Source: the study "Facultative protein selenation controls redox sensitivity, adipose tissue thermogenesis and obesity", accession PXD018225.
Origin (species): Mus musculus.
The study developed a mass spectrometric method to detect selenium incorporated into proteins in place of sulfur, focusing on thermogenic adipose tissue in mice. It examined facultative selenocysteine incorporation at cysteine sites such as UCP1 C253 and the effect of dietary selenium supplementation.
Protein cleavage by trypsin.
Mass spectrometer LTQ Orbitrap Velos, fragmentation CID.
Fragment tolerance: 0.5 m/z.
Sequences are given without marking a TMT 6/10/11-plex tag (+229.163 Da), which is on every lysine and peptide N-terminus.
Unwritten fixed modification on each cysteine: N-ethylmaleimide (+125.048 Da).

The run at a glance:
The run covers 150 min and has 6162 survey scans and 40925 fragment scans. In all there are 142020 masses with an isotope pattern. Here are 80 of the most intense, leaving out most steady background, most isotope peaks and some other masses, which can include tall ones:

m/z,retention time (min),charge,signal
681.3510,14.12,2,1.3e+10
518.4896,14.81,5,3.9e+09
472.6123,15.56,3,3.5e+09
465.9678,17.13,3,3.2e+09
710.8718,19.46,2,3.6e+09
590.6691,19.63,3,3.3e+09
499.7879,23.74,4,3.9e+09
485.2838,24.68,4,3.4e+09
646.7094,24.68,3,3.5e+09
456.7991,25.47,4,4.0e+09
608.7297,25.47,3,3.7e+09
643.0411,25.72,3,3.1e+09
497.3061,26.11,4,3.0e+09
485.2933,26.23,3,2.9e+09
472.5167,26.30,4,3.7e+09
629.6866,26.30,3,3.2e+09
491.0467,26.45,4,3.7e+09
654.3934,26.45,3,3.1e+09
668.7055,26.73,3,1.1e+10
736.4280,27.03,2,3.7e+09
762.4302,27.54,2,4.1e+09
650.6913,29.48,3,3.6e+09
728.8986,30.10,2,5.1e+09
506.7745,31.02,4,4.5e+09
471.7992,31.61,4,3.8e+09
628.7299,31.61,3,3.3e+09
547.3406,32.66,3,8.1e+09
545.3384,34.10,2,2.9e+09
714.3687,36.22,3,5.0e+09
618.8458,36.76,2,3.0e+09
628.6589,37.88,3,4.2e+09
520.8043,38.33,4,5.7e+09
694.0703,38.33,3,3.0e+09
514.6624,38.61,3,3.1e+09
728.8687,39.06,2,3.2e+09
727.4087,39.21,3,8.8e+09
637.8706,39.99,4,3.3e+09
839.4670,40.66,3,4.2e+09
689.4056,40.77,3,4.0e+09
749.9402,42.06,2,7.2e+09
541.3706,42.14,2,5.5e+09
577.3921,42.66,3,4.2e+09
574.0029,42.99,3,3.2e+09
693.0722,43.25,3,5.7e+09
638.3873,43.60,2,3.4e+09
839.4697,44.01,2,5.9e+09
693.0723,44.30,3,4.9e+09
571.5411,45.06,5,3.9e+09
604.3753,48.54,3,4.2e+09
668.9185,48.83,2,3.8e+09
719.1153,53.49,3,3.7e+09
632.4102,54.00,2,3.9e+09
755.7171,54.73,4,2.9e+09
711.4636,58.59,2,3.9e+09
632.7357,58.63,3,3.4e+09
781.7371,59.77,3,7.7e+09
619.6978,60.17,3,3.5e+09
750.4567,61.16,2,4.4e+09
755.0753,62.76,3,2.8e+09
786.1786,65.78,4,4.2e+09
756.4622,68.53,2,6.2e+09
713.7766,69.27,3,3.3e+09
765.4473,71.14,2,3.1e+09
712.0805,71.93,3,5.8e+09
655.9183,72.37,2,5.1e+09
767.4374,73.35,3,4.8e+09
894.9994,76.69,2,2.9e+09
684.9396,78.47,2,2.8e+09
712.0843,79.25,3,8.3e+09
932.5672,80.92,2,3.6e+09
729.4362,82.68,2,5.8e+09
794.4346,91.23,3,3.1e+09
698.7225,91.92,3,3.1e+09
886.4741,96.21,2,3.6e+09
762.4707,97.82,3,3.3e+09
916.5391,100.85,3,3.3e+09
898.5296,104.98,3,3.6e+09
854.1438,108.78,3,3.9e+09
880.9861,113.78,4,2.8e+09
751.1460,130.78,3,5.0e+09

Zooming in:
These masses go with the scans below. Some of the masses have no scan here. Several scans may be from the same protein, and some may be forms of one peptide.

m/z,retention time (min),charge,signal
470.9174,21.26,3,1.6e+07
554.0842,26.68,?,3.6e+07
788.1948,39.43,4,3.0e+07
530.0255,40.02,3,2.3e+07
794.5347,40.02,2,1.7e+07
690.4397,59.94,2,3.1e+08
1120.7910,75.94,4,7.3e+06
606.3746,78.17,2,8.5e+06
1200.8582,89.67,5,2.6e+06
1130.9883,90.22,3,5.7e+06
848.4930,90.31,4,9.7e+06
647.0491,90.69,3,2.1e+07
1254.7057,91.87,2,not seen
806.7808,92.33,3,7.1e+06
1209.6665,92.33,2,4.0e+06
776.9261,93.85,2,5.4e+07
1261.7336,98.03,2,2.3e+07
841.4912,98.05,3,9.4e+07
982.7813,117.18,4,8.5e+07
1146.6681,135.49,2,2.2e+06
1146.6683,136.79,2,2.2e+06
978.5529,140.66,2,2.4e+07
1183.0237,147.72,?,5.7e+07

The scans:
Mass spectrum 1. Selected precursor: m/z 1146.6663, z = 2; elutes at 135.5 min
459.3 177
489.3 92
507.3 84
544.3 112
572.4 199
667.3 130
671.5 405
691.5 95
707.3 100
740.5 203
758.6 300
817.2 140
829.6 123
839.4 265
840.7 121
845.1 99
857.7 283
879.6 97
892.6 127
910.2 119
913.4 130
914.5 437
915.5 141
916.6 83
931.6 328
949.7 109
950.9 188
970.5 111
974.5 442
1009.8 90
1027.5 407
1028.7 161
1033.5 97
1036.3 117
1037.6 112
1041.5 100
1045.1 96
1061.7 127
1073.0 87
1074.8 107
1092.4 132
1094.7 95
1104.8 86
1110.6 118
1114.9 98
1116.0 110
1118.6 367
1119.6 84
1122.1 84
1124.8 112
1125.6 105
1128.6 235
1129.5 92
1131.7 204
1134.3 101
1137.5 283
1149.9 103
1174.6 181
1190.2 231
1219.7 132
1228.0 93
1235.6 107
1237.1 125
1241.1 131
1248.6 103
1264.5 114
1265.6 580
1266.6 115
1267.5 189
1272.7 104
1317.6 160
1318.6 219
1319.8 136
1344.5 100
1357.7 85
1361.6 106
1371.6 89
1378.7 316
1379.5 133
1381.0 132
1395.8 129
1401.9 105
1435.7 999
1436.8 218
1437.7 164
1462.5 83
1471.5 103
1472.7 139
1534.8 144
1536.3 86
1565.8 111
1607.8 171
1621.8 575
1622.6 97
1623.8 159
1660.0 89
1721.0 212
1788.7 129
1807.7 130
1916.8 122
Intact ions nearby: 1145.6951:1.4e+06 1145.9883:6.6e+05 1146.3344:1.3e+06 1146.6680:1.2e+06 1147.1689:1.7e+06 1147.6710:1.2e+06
Likeliest peptide: TQLVSVGIFGSPWMALK (confidence 99%)
Source protein: Cell surface glycoprotein MUC18 (Mcam, Q8R2Y2)
Explained peaks: b2 = 459.3, y2 = 489.3, a3 = 544.3, b3 = 572.4, b4 = 671.5, y4 = 691.5, b5 = 758.6, b6-H2O = 839.4, b7 = 914.5, b7 iso1 = 915.5, y6 = 974.5, b8 = 1027.5, b8 iso1 = 1028.7, y7 = 1061.7, y8 = 1118.6, y8 iso1 = 1119.6, prec-H2O(2+) = 1137.5, b9 = 1174.6, y9-NH3 = 1248.6, y9 = 1265.6, y9 iso1 = 1266.6, b11 = 1318.6, y10 = 1378.7, y10 iso1 = 1379.5, y11 = 1435.7, y11 iso1 = 1436.8, y12 = 1534.8, y13 = 1621.8, y13 iso1 = 1622.6, y14 = 1721.0

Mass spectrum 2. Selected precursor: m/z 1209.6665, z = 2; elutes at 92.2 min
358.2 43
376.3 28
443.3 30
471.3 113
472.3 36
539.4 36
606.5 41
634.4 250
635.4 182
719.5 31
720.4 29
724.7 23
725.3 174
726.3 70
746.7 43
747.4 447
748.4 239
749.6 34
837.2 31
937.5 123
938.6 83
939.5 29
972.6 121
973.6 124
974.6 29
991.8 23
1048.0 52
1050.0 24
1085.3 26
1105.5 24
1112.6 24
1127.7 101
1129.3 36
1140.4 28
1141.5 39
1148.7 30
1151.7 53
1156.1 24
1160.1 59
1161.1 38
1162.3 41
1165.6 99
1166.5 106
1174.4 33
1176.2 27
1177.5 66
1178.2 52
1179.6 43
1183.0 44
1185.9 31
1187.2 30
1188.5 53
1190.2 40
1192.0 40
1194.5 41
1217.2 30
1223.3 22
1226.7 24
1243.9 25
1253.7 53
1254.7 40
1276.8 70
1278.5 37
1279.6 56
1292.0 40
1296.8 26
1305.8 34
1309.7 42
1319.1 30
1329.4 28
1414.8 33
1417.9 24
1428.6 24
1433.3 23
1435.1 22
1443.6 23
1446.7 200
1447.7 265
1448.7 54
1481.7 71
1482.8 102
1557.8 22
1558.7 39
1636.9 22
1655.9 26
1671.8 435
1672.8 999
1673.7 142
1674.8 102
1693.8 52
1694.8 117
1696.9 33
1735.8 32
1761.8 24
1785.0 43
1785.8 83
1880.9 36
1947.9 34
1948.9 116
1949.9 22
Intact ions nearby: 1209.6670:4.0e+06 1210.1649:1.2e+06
Likeliest peptide: QIYLPQPALCPDSVYK (confidence 99%)
Source protein: Discoidin domain-containing receptor 2 (Ddr2, Q62371)
Explained peaks: b1 = 358.2, y1 = 376.3, a2 = 443.3, b2 = 471.3, b2 iso1 = 472.3, y2 = 539.4, a3 = 606.5, b3 = 634.4, a4 = 719.5, y4 = 725.3, y4 iso1 = 726.3, b4 = 747.4, b4 iso1 = 748.4, y6 = 937.5, y6 iso1 = 938.6, b6 = 972.6, a8 = 1112.6, y7 = 1165.6, b9 = 1253.7, b9 iso1 = 1254.7, y10-H2O = 1428.6, y10 = 1446.7, b10 = 1481.7, y11-NH3 = 1557.8, y12 = 1671.8, b12 = 1693.8, y13 = 1785.0, y14 = 1947.9

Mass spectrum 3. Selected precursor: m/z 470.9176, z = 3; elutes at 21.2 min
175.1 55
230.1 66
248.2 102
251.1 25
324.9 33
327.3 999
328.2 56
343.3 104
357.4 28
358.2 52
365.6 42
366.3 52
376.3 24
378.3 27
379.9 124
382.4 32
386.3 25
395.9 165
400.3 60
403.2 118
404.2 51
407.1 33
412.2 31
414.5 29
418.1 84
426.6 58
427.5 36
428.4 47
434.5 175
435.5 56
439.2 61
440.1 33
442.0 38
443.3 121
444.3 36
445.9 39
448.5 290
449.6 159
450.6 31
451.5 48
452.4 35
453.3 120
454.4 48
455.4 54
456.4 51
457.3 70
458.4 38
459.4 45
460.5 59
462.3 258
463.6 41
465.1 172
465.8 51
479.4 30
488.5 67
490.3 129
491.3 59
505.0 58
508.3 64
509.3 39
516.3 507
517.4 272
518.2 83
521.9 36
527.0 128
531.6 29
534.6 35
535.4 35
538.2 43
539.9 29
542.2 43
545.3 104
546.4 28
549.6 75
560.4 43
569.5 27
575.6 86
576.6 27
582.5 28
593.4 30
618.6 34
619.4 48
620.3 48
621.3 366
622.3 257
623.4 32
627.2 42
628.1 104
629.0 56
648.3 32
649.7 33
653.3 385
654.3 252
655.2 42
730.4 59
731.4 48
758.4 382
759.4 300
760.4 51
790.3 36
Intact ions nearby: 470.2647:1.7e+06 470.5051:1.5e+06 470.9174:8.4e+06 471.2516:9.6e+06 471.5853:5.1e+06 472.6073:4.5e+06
Likeliest peptide: IFMHHLCR (confidence 99%)
Source protein: Myb-binding protein 1A (Mybbp1a, Q7TPV4)
Explained peaks: y1 = 175.1, y4(2+) = 327.3, b1 = 343.3, b4(2+) = 379.9, y5(2+) = 395.9, y2 = 403.2, b5(2+) = 448.5, a2 = 462.3, prec-H2O(3+) = 465.1, b2 = 490.3, y3 = 516.3, a3 = 593.4, b3 = 621.3, y4 = 653.3, b4 = 758.4, y5 = 790.3

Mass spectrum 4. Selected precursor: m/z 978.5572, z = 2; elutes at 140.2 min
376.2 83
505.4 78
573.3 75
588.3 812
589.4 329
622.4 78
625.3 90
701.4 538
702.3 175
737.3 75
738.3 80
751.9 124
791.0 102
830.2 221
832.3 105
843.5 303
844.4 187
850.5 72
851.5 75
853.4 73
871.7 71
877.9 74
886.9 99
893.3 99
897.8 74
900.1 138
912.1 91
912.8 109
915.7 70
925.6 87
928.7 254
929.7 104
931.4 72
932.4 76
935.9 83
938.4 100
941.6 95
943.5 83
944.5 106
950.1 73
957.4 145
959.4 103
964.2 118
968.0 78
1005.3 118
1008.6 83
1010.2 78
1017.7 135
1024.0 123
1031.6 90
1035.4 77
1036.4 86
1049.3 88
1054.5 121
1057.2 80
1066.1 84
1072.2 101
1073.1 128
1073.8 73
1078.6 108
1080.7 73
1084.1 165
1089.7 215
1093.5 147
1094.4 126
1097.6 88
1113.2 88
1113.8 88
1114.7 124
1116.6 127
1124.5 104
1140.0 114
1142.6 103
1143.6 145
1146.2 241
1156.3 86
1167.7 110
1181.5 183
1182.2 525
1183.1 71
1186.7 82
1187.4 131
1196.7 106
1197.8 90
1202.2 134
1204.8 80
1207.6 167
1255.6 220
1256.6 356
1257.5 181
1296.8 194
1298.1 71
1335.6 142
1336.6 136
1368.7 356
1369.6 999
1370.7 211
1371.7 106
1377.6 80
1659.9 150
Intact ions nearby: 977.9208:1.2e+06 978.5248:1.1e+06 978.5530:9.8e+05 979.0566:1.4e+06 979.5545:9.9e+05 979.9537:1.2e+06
Likeliest peptide: unknown

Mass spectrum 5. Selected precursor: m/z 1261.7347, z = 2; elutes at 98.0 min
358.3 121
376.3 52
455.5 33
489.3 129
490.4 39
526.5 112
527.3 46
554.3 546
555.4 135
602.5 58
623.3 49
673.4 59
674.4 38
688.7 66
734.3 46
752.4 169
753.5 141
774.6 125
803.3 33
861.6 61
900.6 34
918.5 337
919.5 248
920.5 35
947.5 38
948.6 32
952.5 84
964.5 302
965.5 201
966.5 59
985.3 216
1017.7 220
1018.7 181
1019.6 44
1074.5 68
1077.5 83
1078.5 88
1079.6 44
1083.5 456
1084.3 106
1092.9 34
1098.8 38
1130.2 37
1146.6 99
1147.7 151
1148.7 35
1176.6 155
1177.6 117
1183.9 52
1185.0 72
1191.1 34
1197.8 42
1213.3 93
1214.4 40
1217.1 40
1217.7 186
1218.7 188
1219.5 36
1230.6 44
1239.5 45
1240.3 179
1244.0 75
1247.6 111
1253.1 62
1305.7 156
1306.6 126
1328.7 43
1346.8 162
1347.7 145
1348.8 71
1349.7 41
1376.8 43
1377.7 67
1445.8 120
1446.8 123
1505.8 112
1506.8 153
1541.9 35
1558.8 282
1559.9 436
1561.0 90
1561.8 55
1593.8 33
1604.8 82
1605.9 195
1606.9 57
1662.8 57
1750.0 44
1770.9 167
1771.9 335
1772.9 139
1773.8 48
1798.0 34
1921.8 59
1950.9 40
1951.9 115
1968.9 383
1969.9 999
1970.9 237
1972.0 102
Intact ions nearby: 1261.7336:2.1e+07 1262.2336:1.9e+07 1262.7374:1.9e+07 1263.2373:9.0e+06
Likeliest peptide: QPVPTPDLVEAEVGSTALLK (confidence 99%)
Source protein: Cell surface glycoprotein MUC18 (Mcam, Q8R2Y2)
Explained peaks: b1 = 358.3, y1 = 376.3, y2 = 489.3, y2 iso1 = 490.4, b3 = 554.3, b3 iso1 = 555.4, y3 = 602.5, y4 = 673.4, b5-H2O = 734.3, b5 = 752.4, y5 = 774.6, y6 = 861.6, y7-H2O = 900.6, y7 = 918.5, y7 iso1 = 919.5, b7-NH3 = 947.5, b7 = 964.5, b7 iso1 = 965.5, y17(2+) = 985.3, y8 = 1017.7, y8 iso1 = 1018.7, b8 = 1077.5, y19(2+) = 1083.5, y9 = 1146.6, b9 = 1176.6, b9 iso1 = 1177.6, y10 = 1217.7, b10 = 1305.7, b10 iso1 = 1306.6, y11-H2O = 1328.7, y11 = 1346.8, y11 iso1 = 1347.7, b11 = 1376.8, y12 = 1445.8, y12 iso1 = 1446.8, b12 = 1505.8, y13-NH3 = 1541.9, y13 = 1558.8, b13 = 1604.8, y15 = 1770.9, y17 = 1968.9

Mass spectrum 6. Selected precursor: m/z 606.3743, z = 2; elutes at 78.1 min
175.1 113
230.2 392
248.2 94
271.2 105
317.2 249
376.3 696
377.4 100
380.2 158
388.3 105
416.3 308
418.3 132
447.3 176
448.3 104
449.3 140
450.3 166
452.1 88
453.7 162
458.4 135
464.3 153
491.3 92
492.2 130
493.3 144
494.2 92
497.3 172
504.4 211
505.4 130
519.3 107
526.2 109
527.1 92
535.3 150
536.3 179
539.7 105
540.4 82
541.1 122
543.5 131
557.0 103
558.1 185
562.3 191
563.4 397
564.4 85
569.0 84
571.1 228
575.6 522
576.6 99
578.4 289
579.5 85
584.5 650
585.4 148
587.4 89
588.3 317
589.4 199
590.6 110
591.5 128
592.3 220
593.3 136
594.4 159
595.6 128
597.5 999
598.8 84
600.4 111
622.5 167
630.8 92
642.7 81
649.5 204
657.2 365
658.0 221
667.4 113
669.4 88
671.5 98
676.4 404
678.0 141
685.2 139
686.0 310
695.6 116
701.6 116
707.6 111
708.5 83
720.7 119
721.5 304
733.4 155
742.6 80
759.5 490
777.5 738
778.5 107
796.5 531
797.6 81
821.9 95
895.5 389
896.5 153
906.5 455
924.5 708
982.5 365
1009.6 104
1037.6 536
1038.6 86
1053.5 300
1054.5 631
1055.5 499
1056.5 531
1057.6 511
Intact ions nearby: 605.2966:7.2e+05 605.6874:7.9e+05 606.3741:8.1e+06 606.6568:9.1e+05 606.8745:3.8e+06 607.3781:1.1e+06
Likeliest peptide: SVFLTFLR (confidence 99%)
Source protein: Activating signal cointegrator 1 complex subunit 2 (Ascc2, Q91WR3)
Explained peaks: y1 = 175.1, y2-NH3 = 271.2, b1 = 317.2, a2 = 388.3, b2 = 416.3, y4-NH3 = 519.3, a3 = 535.3, y4 = 536.3, b3 = 563.4, b3 iso1 = 564.4, prec-H2O(2+) = 597.5, y5 = 649.5, b4 = 676.4, b5-H2O = 759.5, b5 = 777.5, b5 iso1 = 778.5, y6 = 796.5, y6 iso1 = 797.6, y7 = 895.5, y7 iso1 = 896.5, b6-H2O = 906.5, b6 = 924.5, b7 = 1037.6, b7 iso1 = 1038.6

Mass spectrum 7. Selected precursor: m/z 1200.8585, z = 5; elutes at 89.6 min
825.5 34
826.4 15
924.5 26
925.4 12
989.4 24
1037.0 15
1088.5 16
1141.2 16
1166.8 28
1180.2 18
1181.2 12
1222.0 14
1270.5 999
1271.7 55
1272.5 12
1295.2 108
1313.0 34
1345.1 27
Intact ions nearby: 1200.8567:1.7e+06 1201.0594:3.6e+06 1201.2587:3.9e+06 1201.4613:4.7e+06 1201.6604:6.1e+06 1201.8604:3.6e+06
Likeliest peptide: unidentified

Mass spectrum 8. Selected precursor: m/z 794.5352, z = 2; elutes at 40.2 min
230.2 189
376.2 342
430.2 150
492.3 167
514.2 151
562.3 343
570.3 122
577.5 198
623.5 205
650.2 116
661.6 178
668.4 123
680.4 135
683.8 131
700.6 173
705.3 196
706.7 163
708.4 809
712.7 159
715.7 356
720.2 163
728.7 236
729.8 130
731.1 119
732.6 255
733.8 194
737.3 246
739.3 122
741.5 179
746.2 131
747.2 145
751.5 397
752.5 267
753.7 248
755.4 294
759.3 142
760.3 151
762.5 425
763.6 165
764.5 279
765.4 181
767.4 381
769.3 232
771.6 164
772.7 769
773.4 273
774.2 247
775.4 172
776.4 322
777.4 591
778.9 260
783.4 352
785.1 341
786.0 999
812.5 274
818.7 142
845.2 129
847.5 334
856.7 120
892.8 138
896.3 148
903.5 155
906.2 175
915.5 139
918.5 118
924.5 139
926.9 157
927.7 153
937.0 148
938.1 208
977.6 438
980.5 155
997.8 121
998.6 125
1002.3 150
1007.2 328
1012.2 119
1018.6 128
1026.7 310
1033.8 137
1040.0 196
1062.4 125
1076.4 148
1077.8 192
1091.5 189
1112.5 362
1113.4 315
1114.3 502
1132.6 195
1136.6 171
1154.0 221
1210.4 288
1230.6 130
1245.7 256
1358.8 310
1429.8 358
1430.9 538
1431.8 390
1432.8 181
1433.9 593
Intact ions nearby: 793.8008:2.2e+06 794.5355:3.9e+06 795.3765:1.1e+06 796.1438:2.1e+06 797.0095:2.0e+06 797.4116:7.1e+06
Likeliest peptide: LLNKVWK (confidence 90%)
Source protein: Tricarboxylate transport protein, mitochondrial (Slc25a1, Q8JZU2)
Explained peaks: y1 = 376.2, y2 = 562.3, b3 = 570.3, y6(2+) = 623.5, y3 = 661.6, prec-H2O(2+) = 785.1, y4 = 1018.6, b5 = 1026.7, y5 = 1132.6, y6 = 1245.7

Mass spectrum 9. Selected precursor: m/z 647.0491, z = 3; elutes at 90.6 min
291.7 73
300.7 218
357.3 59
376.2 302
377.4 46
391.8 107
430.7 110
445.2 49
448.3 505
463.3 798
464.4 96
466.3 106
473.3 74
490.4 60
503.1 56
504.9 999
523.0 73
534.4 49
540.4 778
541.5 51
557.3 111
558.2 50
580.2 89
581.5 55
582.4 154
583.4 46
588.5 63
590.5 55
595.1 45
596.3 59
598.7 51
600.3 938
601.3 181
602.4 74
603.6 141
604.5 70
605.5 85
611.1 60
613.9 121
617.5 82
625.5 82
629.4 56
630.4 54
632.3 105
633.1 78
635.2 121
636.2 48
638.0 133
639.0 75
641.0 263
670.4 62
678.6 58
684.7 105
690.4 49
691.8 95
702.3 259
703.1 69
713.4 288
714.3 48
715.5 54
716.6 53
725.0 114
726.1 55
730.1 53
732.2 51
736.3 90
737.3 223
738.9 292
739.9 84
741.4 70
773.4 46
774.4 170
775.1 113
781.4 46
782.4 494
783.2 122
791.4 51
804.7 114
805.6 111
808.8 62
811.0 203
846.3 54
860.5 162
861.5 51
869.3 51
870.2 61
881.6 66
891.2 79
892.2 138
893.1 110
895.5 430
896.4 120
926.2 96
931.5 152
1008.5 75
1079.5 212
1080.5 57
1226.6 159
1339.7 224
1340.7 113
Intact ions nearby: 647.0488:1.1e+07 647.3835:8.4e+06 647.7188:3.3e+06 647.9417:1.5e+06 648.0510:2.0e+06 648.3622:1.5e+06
Likeliest peptide: CVPQIIAFLHSK (confidence 99%)
Source protein: E3 UFM1-protein ligase 1 (Ufl1, Q8CCJ3)
Explained peaks: y3(2+) = 300.7, y1 = 376.2, y1 iso1 = 377.4, y5(2+) = 430.7, y2-H2O = 445.2, b5(2+) = 448.3, y2 = 463.3, y2 iso1 = 464.4, y6(2+) = 466.3, b6(2+) = 504.9, y7(2+) = 523.0, b7(2+) = 540.4, b2 = 557.3, b2 iso1 = 558.2, y3 = 600.3, y3 iso1 = 601.3, b8(2+) = 613.9, prec-H2O(3+) = 641.0, b9(2+) = 670.4, y10(2+) = 691.8, y4 = 713.4, y4 iso1 = 714.3, b10(2+) = 738.9, y11(2+) = 741.4, b4 or b11(2+) = 782.4, y5 = 860.5, y5 iso1 = 861.5, b5 = 895.5, b5 iso1 = 896.4, y6 = 931.5, b6 = 1008.5, b7 = 1079.5, b7 iso1 = 1080.5, b8 = 1226.6, b9 = 1339.7, b9 iso1 = 1340.7

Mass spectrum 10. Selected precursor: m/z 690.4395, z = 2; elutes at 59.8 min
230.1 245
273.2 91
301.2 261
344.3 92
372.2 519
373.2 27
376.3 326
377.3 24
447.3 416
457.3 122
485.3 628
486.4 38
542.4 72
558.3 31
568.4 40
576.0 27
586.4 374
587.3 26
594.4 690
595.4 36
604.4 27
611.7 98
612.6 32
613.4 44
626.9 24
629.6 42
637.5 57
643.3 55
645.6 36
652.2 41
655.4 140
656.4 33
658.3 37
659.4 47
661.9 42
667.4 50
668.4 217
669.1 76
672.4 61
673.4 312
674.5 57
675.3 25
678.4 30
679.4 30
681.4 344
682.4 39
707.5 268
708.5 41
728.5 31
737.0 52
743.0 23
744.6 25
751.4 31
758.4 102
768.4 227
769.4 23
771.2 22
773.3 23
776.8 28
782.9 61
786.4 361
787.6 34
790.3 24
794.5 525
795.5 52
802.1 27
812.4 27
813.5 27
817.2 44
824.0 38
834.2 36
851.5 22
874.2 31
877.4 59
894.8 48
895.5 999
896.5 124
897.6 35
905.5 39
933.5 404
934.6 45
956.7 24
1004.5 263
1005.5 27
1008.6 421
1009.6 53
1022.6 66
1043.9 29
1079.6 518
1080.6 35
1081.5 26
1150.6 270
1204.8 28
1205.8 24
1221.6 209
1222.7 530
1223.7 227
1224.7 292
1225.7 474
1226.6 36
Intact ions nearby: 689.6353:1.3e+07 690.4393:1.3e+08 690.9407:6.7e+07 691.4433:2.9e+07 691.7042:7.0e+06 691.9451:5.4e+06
Likeliest peptide: AAM[+15.9949]GKAK (confidence 40%)
Source protein: Stereocilin (Strc, Q8VIM6), if the peptide is right
Explained peaks: a1 = 273.2, b1 = 301.2, a2 = 344.3, b2 = 372.2, b2 iso1 = 373.2, y1 = 376.3, y1 iso1 = 377.3, y2 = 447.3, b4-H2O = 558.3, prec-H2O(2+) = 681.4, y3-H2O = 786.4, a5 = 905.5, b5 = 933.5, b5 iso1 = 934.6, b6 = 1004.5, b6 iso1 = 1005.5, y5 = 1008.6, y5 iso1 = 1009.6, y6 = 1079.6, y6 iso1 = 1080.6

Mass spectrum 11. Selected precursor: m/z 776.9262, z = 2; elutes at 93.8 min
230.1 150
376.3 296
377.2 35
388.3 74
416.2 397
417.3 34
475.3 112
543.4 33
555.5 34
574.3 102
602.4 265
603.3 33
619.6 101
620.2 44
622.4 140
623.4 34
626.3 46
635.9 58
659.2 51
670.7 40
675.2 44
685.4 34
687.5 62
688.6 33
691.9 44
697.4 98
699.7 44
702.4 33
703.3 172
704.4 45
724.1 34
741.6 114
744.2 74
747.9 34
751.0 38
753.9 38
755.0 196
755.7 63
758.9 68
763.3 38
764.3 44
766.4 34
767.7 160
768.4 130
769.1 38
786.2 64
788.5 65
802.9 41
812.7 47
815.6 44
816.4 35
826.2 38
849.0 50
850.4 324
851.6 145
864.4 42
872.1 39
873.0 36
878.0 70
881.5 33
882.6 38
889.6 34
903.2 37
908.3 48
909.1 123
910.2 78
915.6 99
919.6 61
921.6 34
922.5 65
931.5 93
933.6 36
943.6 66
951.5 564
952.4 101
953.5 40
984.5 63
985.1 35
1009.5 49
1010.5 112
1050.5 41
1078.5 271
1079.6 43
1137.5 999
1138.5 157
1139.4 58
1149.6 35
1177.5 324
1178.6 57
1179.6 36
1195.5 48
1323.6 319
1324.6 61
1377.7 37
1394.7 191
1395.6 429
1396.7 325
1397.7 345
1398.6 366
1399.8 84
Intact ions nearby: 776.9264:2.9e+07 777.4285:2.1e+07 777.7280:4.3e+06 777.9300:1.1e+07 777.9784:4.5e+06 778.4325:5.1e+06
Likeliest peptide: WWTCFVK (confidence 99%)
Source protein: Actin-related protein 2/3 complex subunit 3 (Arpc3, Q9JM76)
Explained peaks: y1 = 376.3, y1 iso1 = 377.2, a1 = 388.3, b1 = 416.2, b1 iso1 = 417.3, y2 = 475.3, a2 = 574.3, b2 = 602.4, b2 iso1 = 603.3, y3 = 622.4, y3 iso1 = 623.4, b3-H2O = 685.4, b3 = 703.3, b3 iso1 = 704.4, prec-H2O(2+) = 767.7, y4 = 850.4, y4 iso1 = 851.6, b4 = 931.5, y5-H2O = 933.6, y5 = 951.5, y5 iso1 = 952.4, a5 = 1050.5, b5 = 1078.5, b5 iso1 = 1079.6, y6 = 1137.5, y6 iso1 = 1138.5, a6 = 1149.6, b6 = 1177.5, b6 iso1 = 1178.6

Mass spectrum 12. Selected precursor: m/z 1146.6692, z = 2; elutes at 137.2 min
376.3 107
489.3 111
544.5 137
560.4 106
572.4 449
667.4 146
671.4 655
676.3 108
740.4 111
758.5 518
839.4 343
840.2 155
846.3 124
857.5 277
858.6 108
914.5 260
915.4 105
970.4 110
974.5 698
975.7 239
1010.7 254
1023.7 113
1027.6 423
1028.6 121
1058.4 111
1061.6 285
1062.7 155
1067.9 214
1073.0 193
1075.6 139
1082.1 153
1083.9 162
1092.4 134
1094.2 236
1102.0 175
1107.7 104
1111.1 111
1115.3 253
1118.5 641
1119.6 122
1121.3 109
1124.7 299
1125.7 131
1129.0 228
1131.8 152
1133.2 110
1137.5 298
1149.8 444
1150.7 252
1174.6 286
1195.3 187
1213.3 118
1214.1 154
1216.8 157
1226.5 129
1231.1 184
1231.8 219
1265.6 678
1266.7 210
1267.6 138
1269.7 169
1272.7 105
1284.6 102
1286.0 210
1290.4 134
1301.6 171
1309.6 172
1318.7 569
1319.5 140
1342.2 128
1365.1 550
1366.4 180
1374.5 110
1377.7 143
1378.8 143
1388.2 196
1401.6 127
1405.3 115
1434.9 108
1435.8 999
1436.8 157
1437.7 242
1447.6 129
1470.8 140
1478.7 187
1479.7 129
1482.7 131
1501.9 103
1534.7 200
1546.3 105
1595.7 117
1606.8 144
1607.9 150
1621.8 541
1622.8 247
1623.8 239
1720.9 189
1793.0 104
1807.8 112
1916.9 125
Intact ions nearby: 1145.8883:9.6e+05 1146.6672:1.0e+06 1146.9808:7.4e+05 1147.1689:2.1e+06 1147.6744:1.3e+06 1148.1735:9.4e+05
Same precursor as scan 1, but 2 min later. The peaks in common include scan 1's y7, y8, y9, y10, y11, y12, y13 and y14.
Likeliest peptide: TQLVSVGIFGSPWMALK (confidence 99%)
Source protein: Cell surface glycoprotein MUC18 (Mcam, Q8R2Y2)
Explained peaks: y1 = 376.3, y2 = 489.3, y3 = 560.4, b3 = 572.4, b4 = 671.4, b5-H2O = 740.4, b5 = 758.5, b6-H2O = 839.4, b6-H2O iso1 = 840.2, b6 = 857.5, b6 iso1 = 858.6, b7 = 914.5, b7 iso1 = 915.4, y6 = 974.5, y6 iso1 = 975.7, b8 = 1027.6, b8 iso1 = 1028.6, y7 = 1061.6, y7 iso1 = 1062.7, y8 = 1118.5, y8 iso1 = 1119.6, prec-H2O(2+) = 1137.5, b9 = 1174.6, b10 = 1231.8, y9 = 1265.6, y9 iso1 = 1266.7, b11-NH3 = 1301.6, b11 = 1318.7, b11 iso1 = 1319.5, y10 = 1378.8, y11 = 1435.8, y11 iso1 = 1436.8, y12 = 1534.7, y13 = 1621.8, y13 iso1 = 1622.8, y14 = 1720.9, b16 = 1916.9

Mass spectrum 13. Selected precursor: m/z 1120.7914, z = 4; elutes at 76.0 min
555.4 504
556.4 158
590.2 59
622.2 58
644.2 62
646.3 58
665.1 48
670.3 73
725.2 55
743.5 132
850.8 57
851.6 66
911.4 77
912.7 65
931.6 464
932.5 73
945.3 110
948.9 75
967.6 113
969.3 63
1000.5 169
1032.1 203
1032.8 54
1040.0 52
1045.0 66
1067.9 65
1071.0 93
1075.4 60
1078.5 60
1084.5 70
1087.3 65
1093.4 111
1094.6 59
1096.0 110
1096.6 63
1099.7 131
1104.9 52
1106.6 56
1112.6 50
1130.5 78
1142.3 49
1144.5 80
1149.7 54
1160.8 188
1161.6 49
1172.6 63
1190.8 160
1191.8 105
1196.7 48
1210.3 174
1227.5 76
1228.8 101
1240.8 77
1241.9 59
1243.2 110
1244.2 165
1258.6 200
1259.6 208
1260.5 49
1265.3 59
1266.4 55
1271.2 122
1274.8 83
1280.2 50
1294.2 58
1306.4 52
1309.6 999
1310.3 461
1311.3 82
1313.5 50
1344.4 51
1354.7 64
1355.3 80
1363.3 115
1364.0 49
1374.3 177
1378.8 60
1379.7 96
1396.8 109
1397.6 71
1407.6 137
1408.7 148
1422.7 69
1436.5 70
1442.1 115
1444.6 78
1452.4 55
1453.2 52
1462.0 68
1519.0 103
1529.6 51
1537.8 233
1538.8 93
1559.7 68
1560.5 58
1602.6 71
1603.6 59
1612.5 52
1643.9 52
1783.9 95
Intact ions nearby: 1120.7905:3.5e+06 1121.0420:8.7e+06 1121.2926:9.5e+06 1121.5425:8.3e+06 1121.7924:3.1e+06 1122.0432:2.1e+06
Likeliest peptide: MPGEVQEEEWDEEDEVEEEAPKPDHFIQDPAVLR (confidence 99%)
Source protein: Activating signal cointegrator 1 complex subunit 2 (Ascc2, Q91WR3)
Explained peaks: y5 = 555.4, y5 iso1 = 556.4, b4 = 644.2, y6 = 670.3, b5 = 743.5, y8 = 911.4, y22(3+) or y14(2+) = 931.6, b7 = 1000.5, y17(2+) = 1096.0, y18(2+) = 1160.8, b26(3+) = 1190.8, y19(2+) or b18(2+) = 1210.3, b9 = 1258.6, b28(3+) = 1271.2, y20(2+) or b19(2+) = 1274.8, b29(3+) = 1309.6, b20(2+) = 1310.3, y33(3+) = 1374.3, y22(2+) = 1396.8, y12 = 1407.6, y12 iso1 = 1408.7, b10 = 1444.6, y24(2+) = 1519.0, b11 = 1559.7, b11 iso1 = 1560.5

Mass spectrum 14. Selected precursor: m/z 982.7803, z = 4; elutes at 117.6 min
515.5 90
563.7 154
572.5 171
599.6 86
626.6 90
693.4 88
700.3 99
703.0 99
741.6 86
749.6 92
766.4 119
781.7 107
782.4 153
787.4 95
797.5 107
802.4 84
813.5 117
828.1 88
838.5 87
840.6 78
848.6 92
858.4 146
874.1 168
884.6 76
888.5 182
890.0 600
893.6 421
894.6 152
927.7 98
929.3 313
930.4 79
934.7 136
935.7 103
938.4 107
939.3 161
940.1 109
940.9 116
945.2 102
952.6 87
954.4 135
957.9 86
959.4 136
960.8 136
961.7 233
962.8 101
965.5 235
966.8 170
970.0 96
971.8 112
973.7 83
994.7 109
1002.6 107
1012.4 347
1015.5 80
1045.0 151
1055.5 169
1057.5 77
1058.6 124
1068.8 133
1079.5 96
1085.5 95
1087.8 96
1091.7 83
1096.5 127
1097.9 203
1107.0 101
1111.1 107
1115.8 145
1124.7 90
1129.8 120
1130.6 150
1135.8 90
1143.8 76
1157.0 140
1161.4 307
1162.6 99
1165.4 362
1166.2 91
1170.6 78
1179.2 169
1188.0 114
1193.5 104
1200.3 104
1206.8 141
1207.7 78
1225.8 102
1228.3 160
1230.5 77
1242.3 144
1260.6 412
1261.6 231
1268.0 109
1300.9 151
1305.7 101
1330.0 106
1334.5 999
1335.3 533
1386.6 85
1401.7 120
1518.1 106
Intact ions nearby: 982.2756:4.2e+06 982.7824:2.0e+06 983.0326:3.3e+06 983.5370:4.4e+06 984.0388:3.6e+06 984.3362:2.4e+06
Likeliest peptide: unassigned

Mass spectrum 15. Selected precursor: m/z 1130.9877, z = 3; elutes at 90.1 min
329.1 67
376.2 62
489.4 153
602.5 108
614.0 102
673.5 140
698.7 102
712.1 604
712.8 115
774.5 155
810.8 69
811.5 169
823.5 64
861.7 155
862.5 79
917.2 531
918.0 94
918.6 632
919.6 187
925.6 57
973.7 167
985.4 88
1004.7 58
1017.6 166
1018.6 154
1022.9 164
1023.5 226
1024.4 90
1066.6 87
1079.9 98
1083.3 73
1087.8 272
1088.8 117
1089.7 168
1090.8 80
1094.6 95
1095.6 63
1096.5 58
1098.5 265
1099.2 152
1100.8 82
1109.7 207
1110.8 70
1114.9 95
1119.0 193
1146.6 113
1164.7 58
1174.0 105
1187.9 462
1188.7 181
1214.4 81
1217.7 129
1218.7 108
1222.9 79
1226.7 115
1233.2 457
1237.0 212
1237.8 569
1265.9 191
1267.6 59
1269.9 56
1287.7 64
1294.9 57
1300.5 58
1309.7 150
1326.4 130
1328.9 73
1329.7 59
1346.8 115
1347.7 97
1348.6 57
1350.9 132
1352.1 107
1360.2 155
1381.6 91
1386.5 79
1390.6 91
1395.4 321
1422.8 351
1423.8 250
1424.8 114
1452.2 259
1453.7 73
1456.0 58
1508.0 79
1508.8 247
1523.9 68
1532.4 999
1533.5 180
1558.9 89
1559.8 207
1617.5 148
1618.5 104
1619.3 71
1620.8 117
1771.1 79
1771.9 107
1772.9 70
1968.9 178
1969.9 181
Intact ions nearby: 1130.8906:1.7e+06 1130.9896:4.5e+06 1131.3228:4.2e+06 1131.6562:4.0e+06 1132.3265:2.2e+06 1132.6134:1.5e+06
Compared with scan 5, the neutral mass is about 868.49 Da heavier. The peaks in common include scan 5's y9, y10, y11, y13, y15, y17, y17(2+) and y19(2+). Shifted by that mass: that scan's b1 to 1226.7 (b7 here), b3 to 1422.8 (b9 here), b5 to 1620.8 (b11 here).
Likeliest peptide: VPGEEKQPVPTPDLVEAEVGSTALLK (confidence 99%)
Source protein: Cell surface glycoprotein MUC18 (Mcam, Q8R2Y2)
Explained peaks: b1 = 329.1, y1 = 376.2, y2 = 489.4, y3 = 602.5, b7(2+) = 614.0, y4 = 673.5, b9(2+) = 712.1, y5 = 774.5, b11(2+) = 810.8, y6 = 861.7, y6 iso1 = 862.5, b13(2+) = 917.2, y7 = 918.6, y7 iso1 = 919.6, b14(2+) = 973.7, y17(2+) = 985.4, y8 = 1017.6, b15(2+) = 1023.5, y19(2+) = 1083.3, b16(2+) = 1087.8, b6 = 1098.5, y9 = 1146.6, b18(2+) = 1187.9, y10 = 1217.7, y10 iso1 = 1218.7, b7 = 1226.7, b19(2+) = 1237.0, b20(2+) = 1265.9, b21(2+) = 1309.7, y11 = 1346.8, y11 iso1 = 1347.7, b22-H2O(2+) = 1350.9, b22(2+) = 1360.2, y22(2+) = 1390.6, b23(2+) = 1395.4, b9 = 1422.8, b9 iso1 = 1423.8, b24(2+) = 1452.2, b25(2+) = 1508.8, y13 = 1558.9, b11 = 1620.8, y15 = 1771.1, y15 iso1 = 1771.9, y17 = 1968.9, y17 iso1 = 1969.9

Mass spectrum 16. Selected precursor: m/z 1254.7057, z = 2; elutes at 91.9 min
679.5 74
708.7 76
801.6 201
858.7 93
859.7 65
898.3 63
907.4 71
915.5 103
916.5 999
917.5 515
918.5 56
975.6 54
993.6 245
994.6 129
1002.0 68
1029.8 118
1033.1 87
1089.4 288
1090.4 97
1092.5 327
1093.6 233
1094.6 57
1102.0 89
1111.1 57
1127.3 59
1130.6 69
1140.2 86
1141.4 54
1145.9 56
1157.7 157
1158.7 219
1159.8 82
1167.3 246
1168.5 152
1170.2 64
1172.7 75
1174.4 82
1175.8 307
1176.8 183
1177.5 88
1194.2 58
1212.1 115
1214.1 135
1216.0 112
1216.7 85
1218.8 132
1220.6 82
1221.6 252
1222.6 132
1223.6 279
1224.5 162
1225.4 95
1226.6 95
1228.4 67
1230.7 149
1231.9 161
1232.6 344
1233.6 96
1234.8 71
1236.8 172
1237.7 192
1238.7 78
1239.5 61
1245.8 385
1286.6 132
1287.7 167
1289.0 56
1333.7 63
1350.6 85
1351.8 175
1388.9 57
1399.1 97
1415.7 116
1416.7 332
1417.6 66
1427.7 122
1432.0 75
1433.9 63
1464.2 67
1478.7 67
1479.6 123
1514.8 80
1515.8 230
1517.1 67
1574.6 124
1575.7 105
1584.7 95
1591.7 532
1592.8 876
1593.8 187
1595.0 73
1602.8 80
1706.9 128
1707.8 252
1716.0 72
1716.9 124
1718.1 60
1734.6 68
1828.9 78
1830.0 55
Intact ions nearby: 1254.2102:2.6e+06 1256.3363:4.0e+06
Likeliest peptide: TIKDLQEEVSNLYNNIR selected as M+1 (confidence 75%); else TIKDLQ[+0.9840]EEVSNLYNNIR (confidence 15%); else TIKDLQEEVSN[+0.9840]LYNNIR (confidence 5%)
The 1 Da shift has two readings: isotope or deamidation.
Source protein: E3 UFM1-protein ligase 1 (Ufl1, Q8CCJ3)
Explained peaks (best match): b3 or b10(2+) = 801.6, b4 = 916.5, b4 iso1 = 917.5, y8-H2O = 975.6, y8 = 993.6, y8 iso1 = 994.6, b5 = 1029.8, y9 = 1092.5, y9 iso1 = 1093.6, b6 = 1157.7, y10 = 1221.6, y10 iso1 = 1222.6, b7 = 1286.6, y11 = 1350.6, b8 = 1415.7, y12 = 1478.7, b9 = 1514.8, y13 = 1591.7, y14 = 1706.9, b11 = 1716.0, b12 = 1828.9, b12 iso1 = 1830.0

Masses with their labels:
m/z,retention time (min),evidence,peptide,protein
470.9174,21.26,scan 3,IFMHHLCR,Mybbp1a
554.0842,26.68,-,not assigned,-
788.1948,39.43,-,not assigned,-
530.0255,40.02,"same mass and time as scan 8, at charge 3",LLNKVWK,Slc25a1
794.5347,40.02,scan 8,LLNKVWK,Slc25a1
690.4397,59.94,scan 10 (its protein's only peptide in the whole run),AAM[+15.9949]GKAK (only a guess),"Strc, if the peptide is right (rests on one peptide)"
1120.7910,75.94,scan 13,MPGEVQEEEWDEEDEVEEEAPKPDHFIQDPAVLR,Ascc2
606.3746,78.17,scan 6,SVFLTFLR,Ascc2
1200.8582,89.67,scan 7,not assigned,-
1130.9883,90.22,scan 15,VPGEEKQPVPTPDLVEAEVGSTALLK,Mcam
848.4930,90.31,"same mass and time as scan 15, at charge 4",VPGEEKQPVPTPDLVEAEVGSTALLK,Mcam
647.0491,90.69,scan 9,CVPQIIAFLHSK,Ufl1
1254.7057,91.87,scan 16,TIKDLQEEVSNLYNNIR selected as M+1 (uncertain),Ufl1
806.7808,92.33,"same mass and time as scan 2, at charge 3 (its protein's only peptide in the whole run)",QIYLPQPALCPDSVYK,Ddr2 (rests on one peptide)
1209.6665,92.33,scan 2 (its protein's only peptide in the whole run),QIYLPQPALCPDSVYK,Ddr2 (rests on one peptide)
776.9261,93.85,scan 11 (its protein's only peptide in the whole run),WWTCFVK,Arpc3 (rests on one peptide)
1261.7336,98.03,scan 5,QPVPTPDLVEAEVGSTALLK,Mcam
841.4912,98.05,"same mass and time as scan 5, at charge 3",QPVPTPDLVEAEVGSTALLK,Mcam
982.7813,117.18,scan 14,not assigned,-
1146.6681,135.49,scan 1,TQLVSVGIFGSPWMALK,Mcam
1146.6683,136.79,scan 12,TQLVSVGIFGSPWMALK,Mcam
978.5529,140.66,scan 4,not assigned,-
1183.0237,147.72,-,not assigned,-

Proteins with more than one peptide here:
- Scans 1, 5, 12 and 15: 3 peptides of Cell surface glycoprotein MUC18 (Mcam, Q8R2Y2). These scans cover residues 24-49 and 422-438 of its 648 residues.
- Scans 6 and 13: 2 peptides of Activating signal cointegrator 1 complex subunit 2 (Ascc2, Q91WR3). These scans cover residues 122-129 and 645-678 of its 749 residues.
- Scans 9 and 16: 2 peptides of E3 UFM1-protein ligase 1 (Ufl1, Q8CCJ3). These scans cover residues 535-551 and 707-718 of its 793 residues.